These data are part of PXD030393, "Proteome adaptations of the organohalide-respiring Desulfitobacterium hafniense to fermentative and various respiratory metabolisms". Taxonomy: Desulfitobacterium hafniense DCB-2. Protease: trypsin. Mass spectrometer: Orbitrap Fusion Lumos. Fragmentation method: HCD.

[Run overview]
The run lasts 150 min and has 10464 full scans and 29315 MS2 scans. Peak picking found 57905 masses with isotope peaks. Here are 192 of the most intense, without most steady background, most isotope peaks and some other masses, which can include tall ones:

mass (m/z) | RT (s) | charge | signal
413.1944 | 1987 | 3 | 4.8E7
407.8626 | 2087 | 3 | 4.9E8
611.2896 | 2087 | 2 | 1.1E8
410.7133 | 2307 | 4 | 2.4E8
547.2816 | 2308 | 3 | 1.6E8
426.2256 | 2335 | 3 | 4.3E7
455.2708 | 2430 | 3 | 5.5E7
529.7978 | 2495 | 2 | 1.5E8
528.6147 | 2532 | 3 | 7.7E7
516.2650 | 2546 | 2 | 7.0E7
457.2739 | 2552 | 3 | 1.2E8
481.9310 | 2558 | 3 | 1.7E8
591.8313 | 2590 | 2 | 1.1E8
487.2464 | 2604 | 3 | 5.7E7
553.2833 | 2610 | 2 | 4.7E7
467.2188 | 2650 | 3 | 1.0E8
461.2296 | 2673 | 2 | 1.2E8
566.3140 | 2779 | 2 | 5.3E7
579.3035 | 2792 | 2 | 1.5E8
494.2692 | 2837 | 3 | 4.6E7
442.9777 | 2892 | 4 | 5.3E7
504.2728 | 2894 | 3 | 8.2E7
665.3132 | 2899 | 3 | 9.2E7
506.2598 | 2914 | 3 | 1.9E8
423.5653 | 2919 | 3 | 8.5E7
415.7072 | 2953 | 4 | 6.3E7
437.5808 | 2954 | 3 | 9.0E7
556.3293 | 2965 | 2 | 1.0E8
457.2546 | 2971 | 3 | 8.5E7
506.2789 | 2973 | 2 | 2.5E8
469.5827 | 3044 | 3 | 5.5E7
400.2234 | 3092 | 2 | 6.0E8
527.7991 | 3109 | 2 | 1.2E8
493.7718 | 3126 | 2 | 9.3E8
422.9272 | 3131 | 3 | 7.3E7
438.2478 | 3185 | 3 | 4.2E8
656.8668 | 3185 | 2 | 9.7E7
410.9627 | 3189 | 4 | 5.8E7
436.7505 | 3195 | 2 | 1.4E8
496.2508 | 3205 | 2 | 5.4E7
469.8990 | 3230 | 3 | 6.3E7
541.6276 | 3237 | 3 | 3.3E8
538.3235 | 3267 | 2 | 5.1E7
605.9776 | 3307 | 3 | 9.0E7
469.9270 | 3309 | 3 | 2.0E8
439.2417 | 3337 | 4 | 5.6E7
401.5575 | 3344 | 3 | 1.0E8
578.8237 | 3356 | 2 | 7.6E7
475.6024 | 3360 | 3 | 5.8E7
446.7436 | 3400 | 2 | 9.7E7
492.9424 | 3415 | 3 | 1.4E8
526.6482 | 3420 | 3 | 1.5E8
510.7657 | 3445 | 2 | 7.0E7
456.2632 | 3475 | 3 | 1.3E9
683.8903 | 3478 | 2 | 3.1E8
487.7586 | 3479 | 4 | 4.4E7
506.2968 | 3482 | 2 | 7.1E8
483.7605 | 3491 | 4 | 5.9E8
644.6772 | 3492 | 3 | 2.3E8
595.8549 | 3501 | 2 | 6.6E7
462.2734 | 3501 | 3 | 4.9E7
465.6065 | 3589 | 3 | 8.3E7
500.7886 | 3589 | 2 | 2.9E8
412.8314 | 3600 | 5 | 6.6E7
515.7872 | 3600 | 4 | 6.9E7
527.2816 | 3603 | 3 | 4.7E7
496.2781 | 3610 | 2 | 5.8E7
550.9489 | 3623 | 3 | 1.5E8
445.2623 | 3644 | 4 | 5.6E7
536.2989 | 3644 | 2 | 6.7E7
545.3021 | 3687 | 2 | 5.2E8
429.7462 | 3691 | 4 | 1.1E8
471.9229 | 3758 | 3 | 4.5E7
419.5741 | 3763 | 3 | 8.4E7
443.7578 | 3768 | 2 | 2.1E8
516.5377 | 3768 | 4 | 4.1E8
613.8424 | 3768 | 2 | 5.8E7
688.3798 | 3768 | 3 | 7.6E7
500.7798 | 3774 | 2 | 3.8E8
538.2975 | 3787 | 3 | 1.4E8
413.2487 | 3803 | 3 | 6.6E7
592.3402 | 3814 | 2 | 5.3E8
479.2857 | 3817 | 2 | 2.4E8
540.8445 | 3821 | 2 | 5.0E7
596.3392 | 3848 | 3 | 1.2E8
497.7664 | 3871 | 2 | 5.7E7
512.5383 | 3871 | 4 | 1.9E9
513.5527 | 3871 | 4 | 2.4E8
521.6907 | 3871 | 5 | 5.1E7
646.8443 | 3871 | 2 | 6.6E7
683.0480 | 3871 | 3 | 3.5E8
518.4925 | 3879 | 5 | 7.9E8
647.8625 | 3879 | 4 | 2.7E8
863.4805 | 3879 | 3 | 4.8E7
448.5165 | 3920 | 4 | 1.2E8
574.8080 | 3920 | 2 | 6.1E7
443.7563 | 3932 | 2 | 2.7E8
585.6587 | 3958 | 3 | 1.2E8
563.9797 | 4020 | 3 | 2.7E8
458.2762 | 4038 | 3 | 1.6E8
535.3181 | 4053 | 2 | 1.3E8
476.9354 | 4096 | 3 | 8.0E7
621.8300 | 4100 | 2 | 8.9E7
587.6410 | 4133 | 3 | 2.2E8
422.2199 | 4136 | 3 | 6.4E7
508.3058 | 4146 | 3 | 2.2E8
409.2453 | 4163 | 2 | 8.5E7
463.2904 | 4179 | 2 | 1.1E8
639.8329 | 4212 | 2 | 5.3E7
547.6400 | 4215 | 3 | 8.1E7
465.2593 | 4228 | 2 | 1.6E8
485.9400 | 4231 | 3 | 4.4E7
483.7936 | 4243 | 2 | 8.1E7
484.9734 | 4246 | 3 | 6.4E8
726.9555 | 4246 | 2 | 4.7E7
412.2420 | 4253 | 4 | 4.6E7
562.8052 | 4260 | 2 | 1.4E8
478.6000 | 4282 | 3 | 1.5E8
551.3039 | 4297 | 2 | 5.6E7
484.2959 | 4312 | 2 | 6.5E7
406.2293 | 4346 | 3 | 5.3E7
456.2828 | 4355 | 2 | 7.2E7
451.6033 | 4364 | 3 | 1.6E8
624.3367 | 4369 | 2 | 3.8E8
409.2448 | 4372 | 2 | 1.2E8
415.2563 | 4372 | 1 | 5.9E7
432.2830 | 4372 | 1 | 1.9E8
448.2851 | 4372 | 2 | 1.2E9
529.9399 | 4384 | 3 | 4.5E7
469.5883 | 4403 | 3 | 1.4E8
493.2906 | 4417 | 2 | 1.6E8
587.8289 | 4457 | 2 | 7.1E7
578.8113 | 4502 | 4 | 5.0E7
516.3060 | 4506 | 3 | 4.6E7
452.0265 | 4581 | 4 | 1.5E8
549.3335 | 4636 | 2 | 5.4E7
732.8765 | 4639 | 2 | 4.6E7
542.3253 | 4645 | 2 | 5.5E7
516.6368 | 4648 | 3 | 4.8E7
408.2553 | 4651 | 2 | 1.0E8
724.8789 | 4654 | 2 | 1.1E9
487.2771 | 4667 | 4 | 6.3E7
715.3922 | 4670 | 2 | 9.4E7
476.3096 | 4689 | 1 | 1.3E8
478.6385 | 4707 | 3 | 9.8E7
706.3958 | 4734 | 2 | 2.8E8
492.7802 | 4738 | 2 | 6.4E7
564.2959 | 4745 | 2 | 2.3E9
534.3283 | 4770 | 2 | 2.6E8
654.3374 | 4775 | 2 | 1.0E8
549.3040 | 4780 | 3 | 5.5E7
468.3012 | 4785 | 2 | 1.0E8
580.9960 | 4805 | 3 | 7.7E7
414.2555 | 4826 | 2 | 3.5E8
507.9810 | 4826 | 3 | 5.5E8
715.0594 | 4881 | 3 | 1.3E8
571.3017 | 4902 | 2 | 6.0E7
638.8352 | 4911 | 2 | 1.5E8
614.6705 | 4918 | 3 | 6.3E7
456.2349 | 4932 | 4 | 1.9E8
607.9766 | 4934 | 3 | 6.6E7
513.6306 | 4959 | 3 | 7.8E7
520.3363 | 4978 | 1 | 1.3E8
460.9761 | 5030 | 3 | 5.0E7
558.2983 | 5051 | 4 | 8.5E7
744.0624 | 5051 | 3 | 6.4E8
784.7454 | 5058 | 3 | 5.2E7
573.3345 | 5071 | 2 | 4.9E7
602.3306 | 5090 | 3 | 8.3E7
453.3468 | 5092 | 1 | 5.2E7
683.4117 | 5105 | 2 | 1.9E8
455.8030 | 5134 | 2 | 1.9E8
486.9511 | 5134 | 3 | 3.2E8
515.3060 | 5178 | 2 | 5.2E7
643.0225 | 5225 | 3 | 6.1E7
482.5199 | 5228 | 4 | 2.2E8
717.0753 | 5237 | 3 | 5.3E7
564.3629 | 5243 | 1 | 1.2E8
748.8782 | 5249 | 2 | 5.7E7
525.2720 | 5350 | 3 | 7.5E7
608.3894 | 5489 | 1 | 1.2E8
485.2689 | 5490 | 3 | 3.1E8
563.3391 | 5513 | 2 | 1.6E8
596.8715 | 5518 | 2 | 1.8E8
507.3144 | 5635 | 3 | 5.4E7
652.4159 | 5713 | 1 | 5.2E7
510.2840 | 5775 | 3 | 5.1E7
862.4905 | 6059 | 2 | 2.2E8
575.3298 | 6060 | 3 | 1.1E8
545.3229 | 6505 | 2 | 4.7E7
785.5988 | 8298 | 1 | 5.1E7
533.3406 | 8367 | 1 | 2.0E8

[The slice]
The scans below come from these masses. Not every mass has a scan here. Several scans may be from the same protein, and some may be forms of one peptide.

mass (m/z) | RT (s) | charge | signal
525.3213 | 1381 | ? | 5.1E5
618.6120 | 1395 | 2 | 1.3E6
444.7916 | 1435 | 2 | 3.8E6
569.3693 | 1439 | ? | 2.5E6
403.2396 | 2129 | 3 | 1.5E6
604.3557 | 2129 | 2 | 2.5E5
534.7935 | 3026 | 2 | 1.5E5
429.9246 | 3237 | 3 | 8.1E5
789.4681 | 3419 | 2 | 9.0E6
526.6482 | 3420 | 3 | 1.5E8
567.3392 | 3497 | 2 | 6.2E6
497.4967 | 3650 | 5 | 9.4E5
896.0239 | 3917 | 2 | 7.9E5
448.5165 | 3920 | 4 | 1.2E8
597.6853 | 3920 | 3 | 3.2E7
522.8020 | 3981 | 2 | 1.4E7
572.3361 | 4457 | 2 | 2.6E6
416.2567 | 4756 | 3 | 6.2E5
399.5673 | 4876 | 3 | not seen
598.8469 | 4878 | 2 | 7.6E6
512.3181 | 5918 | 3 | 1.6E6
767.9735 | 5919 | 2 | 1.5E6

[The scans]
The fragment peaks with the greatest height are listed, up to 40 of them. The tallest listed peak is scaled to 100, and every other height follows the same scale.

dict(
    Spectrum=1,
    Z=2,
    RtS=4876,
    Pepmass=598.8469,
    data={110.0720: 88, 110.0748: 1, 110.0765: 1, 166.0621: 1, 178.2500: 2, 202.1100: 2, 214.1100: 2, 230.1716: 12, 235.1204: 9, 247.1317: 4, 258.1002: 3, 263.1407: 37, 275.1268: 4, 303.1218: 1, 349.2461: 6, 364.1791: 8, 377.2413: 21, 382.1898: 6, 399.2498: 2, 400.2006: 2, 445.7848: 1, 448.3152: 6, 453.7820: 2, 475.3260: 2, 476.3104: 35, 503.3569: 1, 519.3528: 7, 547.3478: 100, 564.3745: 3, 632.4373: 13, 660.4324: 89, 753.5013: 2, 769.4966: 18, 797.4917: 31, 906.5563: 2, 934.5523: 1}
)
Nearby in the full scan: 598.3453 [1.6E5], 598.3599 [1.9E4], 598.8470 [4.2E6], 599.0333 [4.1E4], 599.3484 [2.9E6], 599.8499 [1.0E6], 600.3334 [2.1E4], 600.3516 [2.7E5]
Putative peptide: (tmt)-FVAIHHPF
Assignment confidence: confident, 98%
Source protein: Aspartate--tRNA(Asp/Asn) ligase (aspS, B8FQR6)
Assignments: 110.0720 = H immonium, 230.1716 = cleaved tag, 235.1204 = internal HP, 247.1317 = internal HH-CO, 263.1407 = y2, 275.1268 = internal HH, 349.2461 = a1, 377.2413 = b1, 382.1898 = y3-H2O, 399.2498 = b5++, 400.2006 = y3, 448.3152 = a2, 476.3104 = b2, 519.3528 = a3, 547.3478 = b3, 632.4373 = a4, 660.4324 = b4, 769.4966 = a5, 797.4917 = b5, 906.5563 = a6, 934.5523 = b6

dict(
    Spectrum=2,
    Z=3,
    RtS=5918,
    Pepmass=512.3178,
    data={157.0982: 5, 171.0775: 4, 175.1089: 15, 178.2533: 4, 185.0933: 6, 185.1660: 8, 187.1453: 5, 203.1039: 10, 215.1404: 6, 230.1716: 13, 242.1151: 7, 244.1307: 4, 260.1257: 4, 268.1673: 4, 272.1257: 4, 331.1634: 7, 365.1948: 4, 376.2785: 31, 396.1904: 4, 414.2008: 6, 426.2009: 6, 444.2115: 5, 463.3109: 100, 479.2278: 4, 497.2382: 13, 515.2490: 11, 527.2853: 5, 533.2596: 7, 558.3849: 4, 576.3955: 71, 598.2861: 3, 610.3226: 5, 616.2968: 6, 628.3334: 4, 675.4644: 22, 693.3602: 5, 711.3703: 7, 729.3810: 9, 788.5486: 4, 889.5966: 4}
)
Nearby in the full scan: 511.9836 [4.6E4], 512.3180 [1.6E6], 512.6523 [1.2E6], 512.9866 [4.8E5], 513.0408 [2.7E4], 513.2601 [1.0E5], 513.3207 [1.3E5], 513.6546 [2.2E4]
Putative peptide: TTSTAAITLVLSK(tmt)
Assignment confidence: confident, 99%
Source protein: Elongation factor Tu (tuf, B8G1W4)
Assignments: 175.1089 = a2, 185.0933 = b2-H2O, 187.1453 = internal IT-CO, 203.1039 = b2, 215.1404 = internal IT, 230.1716 = cleaved tag, 242.1151 = internal STA-H2O, 244.1307 = internal TAA, 260.1257 = internal STA, 272.1257 = b3-H2O, 331.1634 = internal STAA, 376.2785 = y1, 444.2115 = b5-H2O, 463.3109 = y2, 515.2490 = b6-H2O, 533.2596 = b6, 558.3849 = y3-H2O, 576.3955 = y3, 628.3334 = b7-H2O, 675.4644 = y4, 729.3810 = b8-H2O, 788.5486 = y5, 889.5966 = y6

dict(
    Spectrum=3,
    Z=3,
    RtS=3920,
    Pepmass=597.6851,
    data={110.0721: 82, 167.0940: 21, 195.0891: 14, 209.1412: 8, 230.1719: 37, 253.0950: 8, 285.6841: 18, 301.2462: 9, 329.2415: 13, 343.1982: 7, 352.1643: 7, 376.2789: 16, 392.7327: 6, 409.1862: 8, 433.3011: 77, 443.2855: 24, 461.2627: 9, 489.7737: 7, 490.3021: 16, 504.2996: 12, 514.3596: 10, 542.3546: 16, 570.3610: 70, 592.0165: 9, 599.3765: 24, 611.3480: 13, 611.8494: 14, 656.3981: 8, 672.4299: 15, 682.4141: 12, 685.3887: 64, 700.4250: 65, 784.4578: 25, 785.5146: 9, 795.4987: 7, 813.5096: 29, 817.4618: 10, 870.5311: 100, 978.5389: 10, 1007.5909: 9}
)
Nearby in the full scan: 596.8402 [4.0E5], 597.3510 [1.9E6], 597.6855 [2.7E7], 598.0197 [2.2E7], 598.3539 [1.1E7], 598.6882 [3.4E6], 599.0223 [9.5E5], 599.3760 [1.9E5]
Putative peptide: (tmt)-VNVGTIGHVDHGK(tmt)
Assignment confidence: confident, 99%
Source protein: Elongation factor Tu (tuf, B8G1W4)
Assignments: 110.0721 = H immonium, 167.0940 = internal GH-CO, 195.0891 = internal GH, 230.1719 = cleaved tag, 253.0950 = internal DH, 285.6841 = y3++, 301.2462 = a1, 329.2415 = b1, 343.1982 = y4++, 352.1643 = internal HVD, 376.2789 = y1, 392.7327 = y5++, 409.1862 = internal GHVD, 433.3011 = y2, 443.2855 = b2, 461.2627 = y6++, 489.7737 = y7++, 504.2996 = b8++, 514.3596 = a3, 542.3546 = b3, 570.3610 = y3, 599.3765 = b4, 611.3480 = b10++, 611.8494 = b10++ isotope, 672.4299 = a5, 682.4141 = b5-H2O, 685.3887 = y4, 700.4250 = b5, 784.4578 = y5, 785.5146 = a6, 795.4987 = b6-H2O, 813.5096 = b6, 870.5311 = b7, 978.5389 = y7, 1007.5909 = b8

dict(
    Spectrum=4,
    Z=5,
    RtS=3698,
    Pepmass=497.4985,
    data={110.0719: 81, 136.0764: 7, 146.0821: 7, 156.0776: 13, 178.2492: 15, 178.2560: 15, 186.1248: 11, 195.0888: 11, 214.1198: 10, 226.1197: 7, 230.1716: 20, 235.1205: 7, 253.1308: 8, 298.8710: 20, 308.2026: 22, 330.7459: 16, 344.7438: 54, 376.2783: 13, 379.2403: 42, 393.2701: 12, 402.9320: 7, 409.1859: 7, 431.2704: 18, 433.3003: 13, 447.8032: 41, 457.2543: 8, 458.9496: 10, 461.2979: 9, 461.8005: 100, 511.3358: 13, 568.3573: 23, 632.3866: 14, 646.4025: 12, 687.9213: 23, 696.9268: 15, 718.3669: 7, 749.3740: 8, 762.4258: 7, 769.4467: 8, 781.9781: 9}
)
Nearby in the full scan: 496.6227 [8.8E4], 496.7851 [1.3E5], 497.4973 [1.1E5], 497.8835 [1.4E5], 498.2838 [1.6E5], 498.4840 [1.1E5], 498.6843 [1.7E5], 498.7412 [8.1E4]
Putative peptide: (tmt)-TK(tmt)PHVNVGTIGHVDHGK(tmt)
Assignment confidence: confident, 99%
Source protein: Elongation factor Tu (tuf, B8G1W4)
Assignments: 110.0719 = H immonium, 186.1248 = internal VN-CO, 195.0888 = internal GH, 214.1198 = internal VN, 230.1716 = cleaved tag, 235.1205 = internal PH, 308.2026 = b4+++, 344.7438 = b2++, 376.2783 = y1, 379.2403 = b6+++, 393.2701 = b3++, 409.1859 = internal GHVD, 431.2704 = b8+++, 433.3003 = y2, 461.8005 = b4++, 511.3358 = b5++, 568.3573 = b6++, 646.4025 = b8++, 687.9213 = b9-H2O++, 696.9268 = b9++, 781.9781 = b11++

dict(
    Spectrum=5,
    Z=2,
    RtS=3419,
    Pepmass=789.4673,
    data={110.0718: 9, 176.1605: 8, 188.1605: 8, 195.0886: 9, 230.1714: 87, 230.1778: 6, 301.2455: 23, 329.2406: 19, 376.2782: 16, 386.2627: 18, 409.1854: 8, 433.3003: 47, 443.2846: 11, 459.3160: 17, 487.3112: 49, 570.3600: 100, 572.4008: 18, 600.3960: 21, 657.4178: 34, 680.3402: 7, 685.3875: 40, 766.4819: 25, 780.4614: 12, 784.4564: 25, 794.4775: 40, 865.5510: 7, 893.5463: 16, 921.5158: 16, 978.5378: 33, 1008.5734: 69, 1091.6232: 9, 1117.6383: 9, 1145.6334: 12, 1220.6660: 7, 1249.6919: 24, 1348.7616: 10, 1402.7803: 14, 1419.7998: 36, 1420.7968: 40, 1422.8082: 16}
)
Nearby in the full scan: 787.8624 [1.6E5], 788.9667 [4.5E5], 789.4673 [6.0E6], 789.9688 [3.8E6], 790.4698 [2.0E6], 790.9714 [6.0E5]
Relative to scan 3, the neutral mass is about 213.11 Da lighter. Recurring here: scan 3's b1, y1, y2, y3, y4, y5 and y7. Shifted by that mass: that scan's b4 to 386.2627 (b2 here), b5 to 487.3112 (b3 here), b6 to 600.3960 (b4 here), b7 to 657.4178 (b5 here), b8 to 794.4775 (b6 here).
Putative peptide: (tmt)-VGTIGHVDHGK(tmt)
Assignment confidence: confident, 99%
Source protein: Elongation factor Tu (tuf, B8G1W4)
Assignments: 110.0718 = H immonium, 195.0886 = internal GH, 230.1714 = cleaved tag, 301.2455 = a1, 329.2406 = b1, 376.2782 = y1, 386.2627 = b2, 409.1854 = internal GHVD, 433.3003 = y2, 459.3160 = a3, 487.3112 = b3, 570.3600 = y3, 572.4008 = a4, 600.3960 = b4, 657.4178 = b5, 685.3875 = y4, 766.4819 = a6, 780.4614 = parent-H2O++, 784.4564 = y5, 794.4775 = b6, 865.5510 = a7, 893.5463 = b7, 921.5158 = y6, 978.5378 = y7, 1008.5734 = b8, 1091.6232 = y8, 1117.6383 = a9, 1145.6334 = b9, 1249.6919 = y10

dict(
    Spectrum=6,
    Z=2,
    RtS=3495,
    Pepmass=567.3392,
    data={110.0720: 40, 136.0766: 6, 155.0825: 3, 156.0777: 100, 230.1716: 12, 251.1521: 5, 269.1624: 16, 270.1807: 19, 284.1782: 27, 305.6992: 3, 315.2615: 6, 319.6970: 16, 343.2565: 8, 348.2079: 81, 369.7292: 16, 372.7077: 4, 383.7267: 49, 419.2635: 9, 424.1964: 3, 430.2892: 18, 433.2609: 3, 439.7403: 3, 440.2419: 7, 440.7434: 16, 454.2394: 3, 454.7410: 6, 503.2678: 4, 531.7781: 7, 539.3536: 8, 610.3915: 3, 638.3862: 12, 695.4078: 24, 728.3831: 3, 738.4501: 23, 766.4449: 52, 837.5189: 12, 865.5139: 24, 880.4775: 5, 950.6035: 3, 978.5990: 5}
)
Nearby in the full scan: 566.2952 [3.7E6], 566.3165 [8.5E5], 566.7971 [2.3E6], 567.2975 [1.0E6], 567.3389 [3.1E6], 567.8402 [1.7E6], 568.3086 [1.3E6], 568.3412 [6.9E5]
Putative peptide: (tmt)-LSHAGAVIH
Assignment confidence: confident, 99%
Source protein: Aspartate--tRNA(Asp/Asn) ligase (aspS, B8FQR6)
Assignments: 110.0720 = H immonium, 156.0777 = y1, 230.1716 = cleaved tag, 251.1521 = y2-H2O, 269.1624 = y2, 315.2615 = a1, 319.6970 = b4++, 343.2565 = b1, 348.2079 = b5++, 383.7267 = b6++, 430.2892 = b2, 433.2609 = b7++, 539.3536 = a3, 610.3915 = a4, 638.3862 = b4, 695.4078 = b5, 738.4501 = a6, 766.4449 = b6, 837.5189 = a7, 865.5139 = b7, 950.6035 = a8, 978.5990 = b8

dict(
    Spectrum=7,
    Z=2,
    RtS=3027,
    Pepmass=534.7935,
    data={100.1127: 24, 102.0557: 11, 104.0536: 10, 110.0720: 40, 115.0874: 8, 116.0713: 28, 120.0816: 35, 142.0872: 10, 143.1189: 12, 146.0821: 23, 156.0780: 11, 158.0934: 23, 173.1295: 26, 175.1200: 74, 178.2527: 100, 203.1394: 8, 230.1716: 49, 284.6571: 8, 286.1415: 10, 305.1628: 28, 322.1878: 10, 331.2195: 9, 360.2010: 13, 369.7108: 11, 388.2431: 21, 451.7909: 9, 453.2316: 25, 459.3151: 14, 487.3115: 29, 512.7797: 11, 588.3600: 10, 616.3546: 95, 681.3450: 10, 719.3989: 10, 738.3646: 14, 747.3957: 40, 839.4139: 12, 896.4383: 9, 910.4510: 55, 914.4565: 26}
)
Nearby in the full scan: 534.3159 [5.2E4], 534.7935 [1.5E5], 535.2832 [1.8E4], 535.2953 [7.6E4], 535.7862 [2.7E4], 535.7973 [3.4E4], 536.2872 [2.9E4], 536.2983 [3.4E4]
Putative peptide: (tmt)-TGVEMFR
Assignment confidence: confident, 99%
Source protein: Elongation factor Tu (tuf, B8G1W4)
Assignments: 102.0557 = E immonium, 104.0536 = M immonium, 120.0816 = F immonium, 158.0934 = y1-NH3, 175.1200 = y1, 230.1716 = cleaved tag, 286.1415 = internal GVE, 305.1628 = y2-NH3, 322.1878 = y2, 331.2195 = b1, 388.2431 = b2, 453.2316 = y3, 459.3151 = a3, 487.3115 = b3, 588.3600 = a4, 616.3546 = b4, 681.3450 = y5, 719.3989 = a5, 738.3646 = y6, 747.3957 = b5

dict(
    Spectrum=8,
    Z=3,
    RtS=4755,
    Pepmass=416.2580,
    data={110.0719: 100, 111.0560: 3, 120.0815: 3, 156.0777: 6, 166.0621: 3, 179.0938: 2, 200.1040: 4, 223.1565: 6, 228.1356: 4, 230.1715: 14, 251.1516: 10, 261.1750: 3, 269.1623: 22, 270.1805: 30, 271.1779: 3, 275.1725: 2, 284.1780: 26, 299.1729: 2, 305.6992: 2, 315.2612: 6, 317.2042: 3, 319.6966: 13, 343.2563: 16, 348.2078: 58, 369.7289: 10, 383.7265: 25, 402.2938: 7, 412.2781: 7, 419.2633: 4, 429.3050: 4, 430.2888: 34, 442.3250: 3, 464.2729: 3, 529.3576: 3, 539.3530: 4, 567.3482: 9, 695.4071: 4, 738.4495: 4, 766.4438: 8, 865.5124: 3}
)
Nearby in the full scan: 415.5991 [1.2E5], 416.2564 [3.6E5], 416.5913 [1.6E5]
Compared with scan 6, this peptide measures about 113.09 Da heavier. The peaks in common include that scan's b1, b2, b4++, b5, b5++, b6, b6++ and b7. Moved by the same mass: scan 6's y1 to 269.1623 (y2 here).
Putative peptide: (tmt)-LSHAGAVIHL
Assignment confidence: confident, 99%
Source protein: Aspartate--tRNA(Asp/Asn) ligase (aspS, B8FQR6)
Assignments: 110.0719 = H immonium, 200.1040 = internal AGA, 228.1356 = internal GAV, 230.1715 = cleaved tag, 251.1516 = y2-H2O, 269.1623 = y2, 275.1725 = b3-H2O++, 284.1780 = b3++, 299.1729 = internal AGAV, 315.2612 = a1, 319.6966 = b4++, 343.2563 = b1, 348.2078 = b5++, 383.7265 = b6++, 402.2938 = a2, 412.2781 = b2-H2O, 430.2888 = b2, 539.3530 = a3, 567.3482 = b3, 695.4071 = b5, 738.4495 = a6, 766.4438 = b6, 865.5124 = b7

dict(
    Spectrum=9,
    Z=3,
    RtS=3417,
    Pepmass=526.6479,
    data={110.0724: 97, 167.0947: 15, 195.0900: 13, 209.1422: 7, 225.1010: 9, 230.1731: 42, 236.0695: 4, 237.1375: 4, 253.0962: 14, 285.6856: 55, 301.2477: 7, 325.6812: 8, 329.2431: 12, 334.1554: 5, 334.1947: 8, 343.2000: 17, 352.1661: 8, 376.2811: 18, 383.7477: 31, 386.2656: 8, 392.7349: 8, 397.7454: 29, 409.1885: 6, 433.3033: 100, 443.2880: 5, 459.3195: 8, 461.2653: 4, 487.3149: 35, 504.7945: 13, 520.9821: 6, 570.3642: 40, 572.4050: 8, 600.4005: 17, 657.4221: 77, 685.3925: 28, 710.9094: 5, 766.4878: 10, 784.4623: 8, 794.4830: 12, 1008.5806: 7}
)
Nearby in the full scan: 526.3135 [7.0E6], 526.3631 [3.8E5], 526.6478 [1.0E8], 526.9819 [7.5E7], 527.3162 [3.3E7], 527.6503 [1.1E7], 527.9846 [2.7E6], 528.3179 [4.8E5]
The same neutral mass as scan 5, in a different charge state and at about the same time. Shared peaks include scan 5's b5, b6, b8, y1, y2, y3, y4 and y5.
Putative peptide: (tmt)-VGTIGHVDHGK(tmt)
Assignment confidence: confident, 99%
Source protein: Elongation factor Tu (tuf, B8G1W4)
Assignments: 110.0724 = H immonium, 167.0947 = internal GH-CO, 195.0900 = internal GH, 209.1422 = internal HV-CO, 225.1010 = internal DH-CO, 230.1731 = cleaved tag, 237.1375 = internal HV, 253.0962 = internal DH, 285.6856 = y3++, 301.2477 = a1, 329.2431 = b1, 334.1947 = y4-H2O++, 343.2000 = y4++, 352.1661 = internal HVD, 376.2811 = y1, 386.2656 = b2, 392.7349 = y5++, 397.7454 = b6++, 409.1885 = internal GHVD, 433.3033 = y2, 459.3195 = a3, 461.2653 = y6++, 487.3149 = b3, 504.7945 = b8++, 570.3642 = y3, 572.4050 = a4, 600.4005 = b4, 657.4221 = b5, 685.3925 = y4, 766.4878 = a6, 784.4623 = y5, 794.4830 = b6, 1008.5806 = b8

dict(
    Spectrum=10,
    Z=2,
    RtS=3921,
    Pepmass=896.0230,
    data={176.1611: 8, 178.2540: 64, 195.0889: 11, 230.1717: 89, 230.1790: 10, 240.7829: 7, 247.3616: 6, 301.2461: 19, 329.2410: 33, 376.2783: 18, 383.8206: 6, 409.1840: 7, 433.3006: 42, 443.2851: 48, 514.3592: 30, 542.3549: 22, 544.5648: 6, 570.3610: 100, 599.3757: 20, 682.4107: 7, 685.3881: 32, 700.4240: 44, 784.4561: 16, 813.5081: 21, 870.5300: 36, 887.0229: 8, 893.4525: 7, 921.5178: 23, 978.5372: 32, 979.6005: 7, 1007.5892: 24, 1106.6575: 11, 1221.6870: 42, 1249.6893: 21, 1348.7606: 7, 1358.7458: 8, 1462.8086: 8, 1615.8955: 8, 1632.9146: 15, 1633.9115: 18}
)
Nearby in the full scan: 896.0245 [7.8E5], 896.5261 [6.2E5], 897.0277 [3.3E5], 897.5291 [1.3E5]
Same neutral mass as scan 3, in a different charge state and at about the same time. Shared peaks include scan 3's b7, b8, y1, y2, y3, y4, y5 and y7.
Putative peptide: (tmt)-VNVGTIGHVDHGK(tmt)
Assignment confidence: confident, 99%
Source protein: Elongation factor Tu (tuf, B8G1W4)
Assignments: 195.0889 = internal GH, 230.1717 = cleaved tag, 301.2461 = a1, 329.2410 = b1, 376.2783 = y1, 409.1840 = internal GHVD, 433.3006 = y2, 443.2851 = b2, 514.3592 = a3, 542.3549 = b3, 570.3610 = y3, 599.3757 = b4, 682.4107 = b5-H2O, 685.3881 = y4, 700.4240 = b5, 784.4561 = y5, 813.5081 = b6, 870.5300 = b7, 887.0229 = parent-H2O++, 921.5178 = y6, 978.5372 = y7, 979.6005 = a8, 1007.5892 = b8, 1106.6575 = b9, 1221.6870 = b10, 1249.6893 = y10, 1348.7606 = y11, 1358.7458 = b11, 1462.8086 = y12

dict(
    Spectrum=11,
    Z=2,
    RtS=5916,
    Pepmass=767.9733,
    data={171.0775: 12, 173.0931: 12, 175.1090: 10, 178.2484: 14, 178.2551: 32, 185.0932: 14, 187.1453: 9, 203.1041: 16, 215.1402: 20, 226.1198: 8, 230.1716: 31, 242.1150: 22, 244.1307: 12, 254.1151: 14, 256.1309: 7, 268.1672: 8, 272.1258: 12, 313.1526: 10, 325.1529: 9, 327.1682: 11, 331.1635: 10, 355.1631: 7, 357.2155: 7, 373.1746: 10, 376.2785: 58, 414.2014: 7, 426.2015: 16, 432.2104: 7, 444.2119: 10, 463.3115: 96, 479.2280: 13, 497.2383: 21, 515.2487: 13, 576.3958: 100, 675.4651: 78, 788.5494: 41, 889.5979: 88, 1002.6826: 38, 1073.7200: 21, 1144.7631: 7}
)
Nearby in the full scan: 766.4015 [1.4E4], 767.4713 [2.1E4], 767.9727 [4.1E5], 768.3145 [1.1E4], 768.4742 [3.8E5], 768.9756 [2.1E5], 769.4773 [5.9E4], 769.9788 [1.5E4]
The same neutral mass as scan 2, at another charge and at about the same time. Recurring here: scan 2's b2, y1, y2, y3, y4, y5 and y6.
Putative peptide: TTSTAAITLVLSK(tmt)
Assignment confidence: confident, 99%
Source protein: Elongation factor Tu (tuf, B8G1W4)
Assignments: 173.0931 = internal TA, 175.1090 = a2, 185.0932 = b2-H2O, 187.1453 = internal IT-CO, 203.1041 = b2, 215.1402 = internal IT, 226.1198 = internal TAA-H2O, 230.1716 = cleaved tag, 244.1307 = internal TAA, 272.1258 = b3-H2O, 331.1635 = internal STAA, 357.2155 = internal TAAI, 373.1746 = b4-H2O, 376.2785 = y1, 444.2119 = b5-H2O, 463.3115 = y2, 515.2487 = b6-H2O, 576.3958 = y3, 675.4651 = y4, 788.5494 = y5, 889.5979 = y6, 1002.6826 = y7, 1073.7200 = y8, 1144.7631 = y9

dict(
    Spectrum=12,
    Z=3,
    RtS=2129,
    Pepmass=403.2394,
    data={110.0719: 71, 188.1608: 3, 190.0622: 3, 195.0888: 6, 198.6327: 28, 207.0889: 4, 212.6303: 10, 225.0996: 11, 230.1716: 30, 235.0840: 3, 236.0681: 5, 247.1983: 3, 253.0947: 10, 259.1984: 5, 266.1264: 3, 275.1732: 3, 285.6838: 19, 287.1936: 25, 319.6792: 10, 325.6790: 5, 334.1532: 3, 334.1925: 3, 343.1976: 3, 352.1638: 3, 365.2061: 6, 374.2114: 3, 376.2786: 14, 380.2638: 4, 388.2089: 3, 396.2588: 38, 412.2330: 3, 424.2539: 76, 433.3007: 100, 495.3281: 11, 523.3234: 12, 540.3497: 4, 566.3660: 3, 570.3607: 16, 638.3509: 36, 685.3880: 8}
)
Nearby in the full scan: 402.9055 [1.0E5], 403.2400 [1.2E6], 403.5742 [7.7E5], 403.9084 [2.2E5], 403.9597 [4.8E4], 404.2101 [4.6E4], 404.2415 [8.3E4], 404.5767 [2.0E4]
Against scan 5, this peptide measures about 370.22 Da lighter. Shared peaks include scan 5's y1, y2, y3 and y4. Moved by the same mass: scan 5's b5 to 287.1936 (b1 here), b6 to 424.2539 (b2 here), b7 to 523.3234 (b3 here), b8 to 638.3509 (b4 here).
Putative peptide: (tmt)-GHVDHGK(tmt)
Assignment confidence: confident, 99%
Source protein: Elongation factor Tu (tuf, B8G1W4) (or a close relative)
Assignments: 110.0719 = H immonium, 195.0888 = internal HG, 212.6303 = b2++, 225.0996 = internal DH-CO, 230.1716 = cleaved tag, 253.0947 = internal DH, 259.1984 = a1, 285.6838 = y3++, 287.1936 = b1, 319.6792 = b4++, 334.1925 = y4-H2O++, 343.1976 = y4++, 352.1638 = internal HVD, 376.2786 = y1, 388.2089 = b5++, 396.2588 = a2, 424.2539 = b2, 433.3007 = y2, 495.3281 = a3, 523.3234 = b3, 570.3607 = y3, 638.3509 = b4, 685.3880 = y4

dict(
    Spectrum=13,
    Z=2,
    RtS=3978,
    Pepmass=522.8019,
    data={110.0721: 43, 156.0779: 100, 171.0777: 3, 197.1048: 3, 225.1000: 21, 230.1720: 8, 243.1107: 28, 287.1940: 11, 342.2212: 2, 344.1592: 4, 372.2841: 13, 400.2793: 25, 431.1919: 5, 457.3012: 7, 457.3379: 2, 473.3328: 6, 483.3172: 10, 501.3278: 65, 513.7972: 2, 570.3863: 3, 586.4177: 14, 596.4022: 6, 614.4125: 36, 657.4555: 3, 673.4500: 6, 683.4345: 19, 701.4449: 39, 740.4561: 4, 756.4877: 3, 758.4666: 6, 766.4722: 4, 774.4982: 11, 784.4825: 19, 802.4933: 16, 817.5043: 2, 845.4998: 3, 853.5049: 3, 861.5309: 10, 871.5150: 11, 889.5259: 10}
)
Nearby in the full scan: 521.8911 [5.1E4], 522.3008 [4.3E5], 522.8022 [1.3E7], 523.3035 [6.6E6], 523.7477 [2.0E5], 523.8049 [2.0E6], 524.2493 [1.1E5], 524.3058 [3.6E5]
Putative peptide: (tmt)-GITISTSH
Assignment confidence: confident, 99%
Source protein: Elongation factor Tu (tuf, B8G1W4)
Assignments: 110.0721 = H immonium, 156.0779 = y1, 225.1000 = y2-H2O, 230.1720 = cleaved tag, 243.1107 = y2, 287.1940 = b1, 344.1592 = y3, 372.2841 = a2, 400.2793 = b2, 431.1919 = y4, 473.3328 = a3, 483.3172 = b3-H2O, 501.3278 = b3, 513.7972 = parent-H2O++, 586.4177 = a4, 596.4022 = b4-H2O, 614.4125 = b4, 673.4500 = a5, 683.4345 = b5-H2O, 701.4449 = b5, 774.4982 = a6, 784.4825 = b6-H2O, 802.4933 = b6, 861.5309 = a7, 871.5150 = b7-H2O, 889.5259 = b7

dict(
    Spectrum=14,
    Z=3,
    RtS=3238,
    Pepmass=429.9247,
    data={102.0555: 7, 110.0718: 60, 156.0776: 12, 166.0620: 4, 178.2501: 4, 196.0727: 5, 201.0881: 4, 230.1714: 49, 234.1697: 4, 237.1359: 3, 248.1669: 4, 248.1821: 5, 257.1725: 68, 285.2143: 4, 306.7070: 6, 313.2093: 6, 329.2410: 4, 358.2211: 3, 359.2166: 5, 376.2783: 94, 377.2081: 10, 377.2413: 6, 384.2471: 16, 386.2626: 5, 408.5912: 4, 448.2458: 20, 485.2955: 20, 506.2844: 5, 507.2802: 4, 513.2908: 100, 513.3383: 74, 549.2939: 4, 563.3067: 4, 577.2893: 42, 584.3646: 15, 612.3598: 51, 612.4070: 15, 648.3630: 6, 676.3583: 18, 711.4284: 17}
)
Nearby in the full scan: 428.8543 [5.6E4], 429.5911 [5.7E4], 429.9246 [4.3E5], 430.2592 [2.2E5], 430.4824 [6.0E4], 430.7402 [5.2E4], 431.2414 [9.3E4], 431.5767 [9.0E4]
Putative peptide: (tmt)-M(ox)AEVVHK(tmt)
Assignment confidence: confident, 99%
Source protein: NADH:flavin oxidoreductase/NADH oxidase (Dhaf_1023, B8FZK9)
Assignments: 102.0555 = E immonium, 110.0718 = H immonium, 201.0881 = internal AE, 230.1714 = cleaved tag, 237.1359 = internal VH, 257.1725 = y2++, 306.7070 = y3++, 376.2783 = y1, 377.2081 = b1, 384.2471 = b2-CH4SO, 408.5912 = parent-CH4SO+++, 448.2458 = b2, 513.2908 = b3-CH4SO, 513.3383 = y2, 549.2939 = a3, 577.2893 = b3, 612.3598 = b4-CH4SO, 612.4070 = y3, 648.3630 = a4, 676.3583 = b4, 711.4284 = b5-CH4SO

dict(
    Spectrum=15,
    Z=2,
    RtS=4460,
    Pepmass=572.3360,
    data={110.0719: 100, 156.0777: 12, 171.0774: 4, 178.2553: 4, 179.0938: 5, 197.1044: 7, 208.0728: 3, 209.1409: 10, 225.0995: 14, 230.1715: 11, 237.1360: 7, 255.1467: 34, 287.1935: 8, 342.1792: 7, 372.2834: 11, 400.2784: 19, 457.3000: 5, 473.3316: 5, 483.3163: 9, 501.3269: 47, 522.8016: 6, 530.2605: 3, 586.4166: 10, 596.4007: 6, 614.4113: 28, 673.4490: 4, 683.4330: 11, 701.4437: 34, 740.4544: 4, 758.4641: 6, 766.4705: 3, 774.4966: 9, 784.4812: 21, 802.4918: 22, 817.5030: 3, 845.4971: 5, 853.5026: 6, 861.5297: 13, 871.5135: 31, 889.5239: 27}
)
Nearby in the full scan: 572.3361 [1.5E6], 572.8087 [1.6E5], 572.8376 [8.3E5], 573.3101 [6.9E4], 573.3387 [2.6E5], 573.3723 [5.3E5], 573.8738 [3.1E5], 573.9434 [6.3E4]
Against scan 13, the neutral mass is about 99.07 Da heavier. Shared peaks include that scan's b1, b2, b3, b4, b5, b6 and b7. Shifted by that mass: scan 13's y1 to 255.1467 (y2 here), y2 to 342.1792 (y3 here), y4 to 530.2605 (y5 here).
Putative peptide: (tmt)-GITISTSHV
Assignment confidence: confident, 99%
Source protein: Elongation factor Tu (tuf, B8G1W4)
Assignments: 110.0719 = H immonium, 197.1044 = internal SH-CO, 225.0995 = internal SH, 230.1715 = cleaved tag, 237.1360 = y2-H2O, 255.1467 = y2, 287.1935 = b1, 342.1792 = y3, 372.2834 = a2, 400.2784 = b2, 473.3316 = a3, 483.3163 = b3-H2O, 501.3269 = b3, 530.2605 = y5, 586.4166 = a4, 596.4007 = b4-H2O, 614.4113 = b4, 673.4490 = a5, 683.4330 = b5-H2O, 701.4437 = b5, 774.4966 = a6, 784.4812 = b6-H2O, 802.4918 = b6, 861.5297 = a7, 871.5135 = b7-H2O, 889.5239 = b7

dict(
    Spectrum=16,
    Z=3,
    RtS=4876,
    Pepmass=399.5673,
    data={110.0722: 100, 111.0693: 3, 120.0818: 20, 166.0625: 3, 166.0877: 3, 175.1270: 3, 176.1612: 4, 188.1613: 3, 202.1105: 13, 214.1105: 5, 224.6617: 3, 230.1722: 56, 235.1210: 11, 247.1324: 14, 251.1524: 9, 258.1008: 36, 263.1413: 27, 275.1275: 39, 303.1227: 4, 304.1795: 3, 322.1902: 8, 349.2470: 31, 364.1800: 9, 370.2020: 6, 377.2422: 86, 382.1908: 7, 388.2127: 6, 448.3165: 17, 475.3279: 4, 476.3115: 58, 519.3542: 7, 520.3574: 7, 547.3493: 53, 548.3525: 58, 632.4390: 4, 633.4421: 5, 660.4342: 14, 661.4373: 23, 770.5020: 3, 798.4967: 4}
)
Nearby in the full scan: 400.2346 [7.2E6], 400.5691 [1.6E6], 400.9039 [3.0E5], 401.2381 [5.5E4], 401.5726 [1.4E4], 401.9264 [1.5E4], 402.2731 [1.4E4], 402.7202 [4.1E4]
Same neutral mass as scan 1, at another charge and at about the same time. Shared peaks include that scan's b1, b2, b3, b4 and y2.
Putative peptide: (tmt)-FVAIHHPF
Assignment confidence: confident, 99%
Source protein: Aspartate--tRNA(Asp/Asn) ligase (aspS, B8FQR6)
Assignments: 110.0722 = H immonium, 120.0818 = F immonium, 166.0877 = y1, 230.1722 = cleaved tag, 235.1210 = internal HP, 247.1324 = internal HH-CO, 251.1524 = internal IH, 263.1413 = y2, 275.1275 = internal HH, 322.1902 = internal AIH, 349.2470 = a1, 377.2422 = b1, 382.1908 = y3-H2O, 388.2127 = internal IHH, 448.3165 = a2, 476.3115 = b2, 519.3542 = a3, 547.3493 = b3, 632.4390 = a4, 660.4342 = b4

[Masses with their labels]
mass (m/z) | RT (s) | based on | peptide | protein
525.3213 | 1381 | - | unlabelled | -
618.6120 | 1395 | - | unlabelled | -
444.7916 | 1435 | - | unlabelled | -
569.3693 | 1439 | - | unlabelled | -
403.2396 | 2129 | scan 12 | (tmt)-GHVDHGK(tmt) | tuf (or a close relative)
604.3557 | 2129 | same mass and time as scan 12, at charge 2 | (tmt)-GHVDHGK(tmt) | tuf (or a close relative)
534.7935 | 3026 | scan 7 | (tmt)-TGVEMFR | tuf
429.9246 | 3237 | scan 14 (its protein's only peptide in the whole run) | (tmt)-M(ox)AEVVHK(tmt) | NADH:flavin oxidoreductase/NADH oxidase (B8FZK9) (rests on one peptide)
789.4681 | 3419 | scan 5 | (tmt)-VGTIGHVDHGK(tmt) | tuf
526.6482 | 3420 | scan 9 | (tmt)-VGTIGHVDHGK(tmt) | tuf
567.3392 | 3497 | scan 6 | (tmt)-LSHAGAVIH | aspS
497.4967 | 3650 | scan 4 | (tmt)-TK(tmt)PHVNVGTIGHVDHGK(tmt) | tuf
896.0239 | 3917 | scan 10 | (tmt)-VNVGTIGHVDHGK(tmt) | tuf
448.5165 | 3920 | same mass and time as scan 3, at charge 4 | (tmt)-VNVGTIGHVDHGK(tmt) | tuf
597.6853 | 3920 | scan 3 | (tmt)-VNVGTIGHVDHGK(tmt) | tuf
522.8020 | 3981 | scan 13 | (tmt)-GITISTSH | tuf
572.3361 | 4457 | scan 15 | (tmt)-GITISTSHV | tuf
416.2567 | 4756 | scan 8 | (tmt)-LSHAGAVIHL | aspS
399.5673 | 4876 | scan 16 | (tmt)-FVAIHHPF | aspS
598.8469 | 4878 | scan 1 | (tmt)-FVAIHHPF | aspS
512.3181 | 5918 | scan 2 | TTSTAAITLVLSK(tmt) | tuf
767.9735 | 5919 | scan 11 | TTSTAAITLVLSK(tmt) | tuf

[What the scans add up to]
- Scans 1, 6, 8 and 16: 3 peptides of Aspartate--tRNA(Asp/Asn) ligase (aspS, B8FQR6). These scans cover residues 15-24 and 445-452 of its 592 residues.
- Scans 2, 3, 4, 5, 7, 9, 10, 11, 12, 13 and 15: 8 peptides of Elongation factor Tu (tuf, B8G1W4). These scans cover residues 9-38, 60-68 and 263-269 of its 400 residues. 1 of the peptides could also come from a close relative.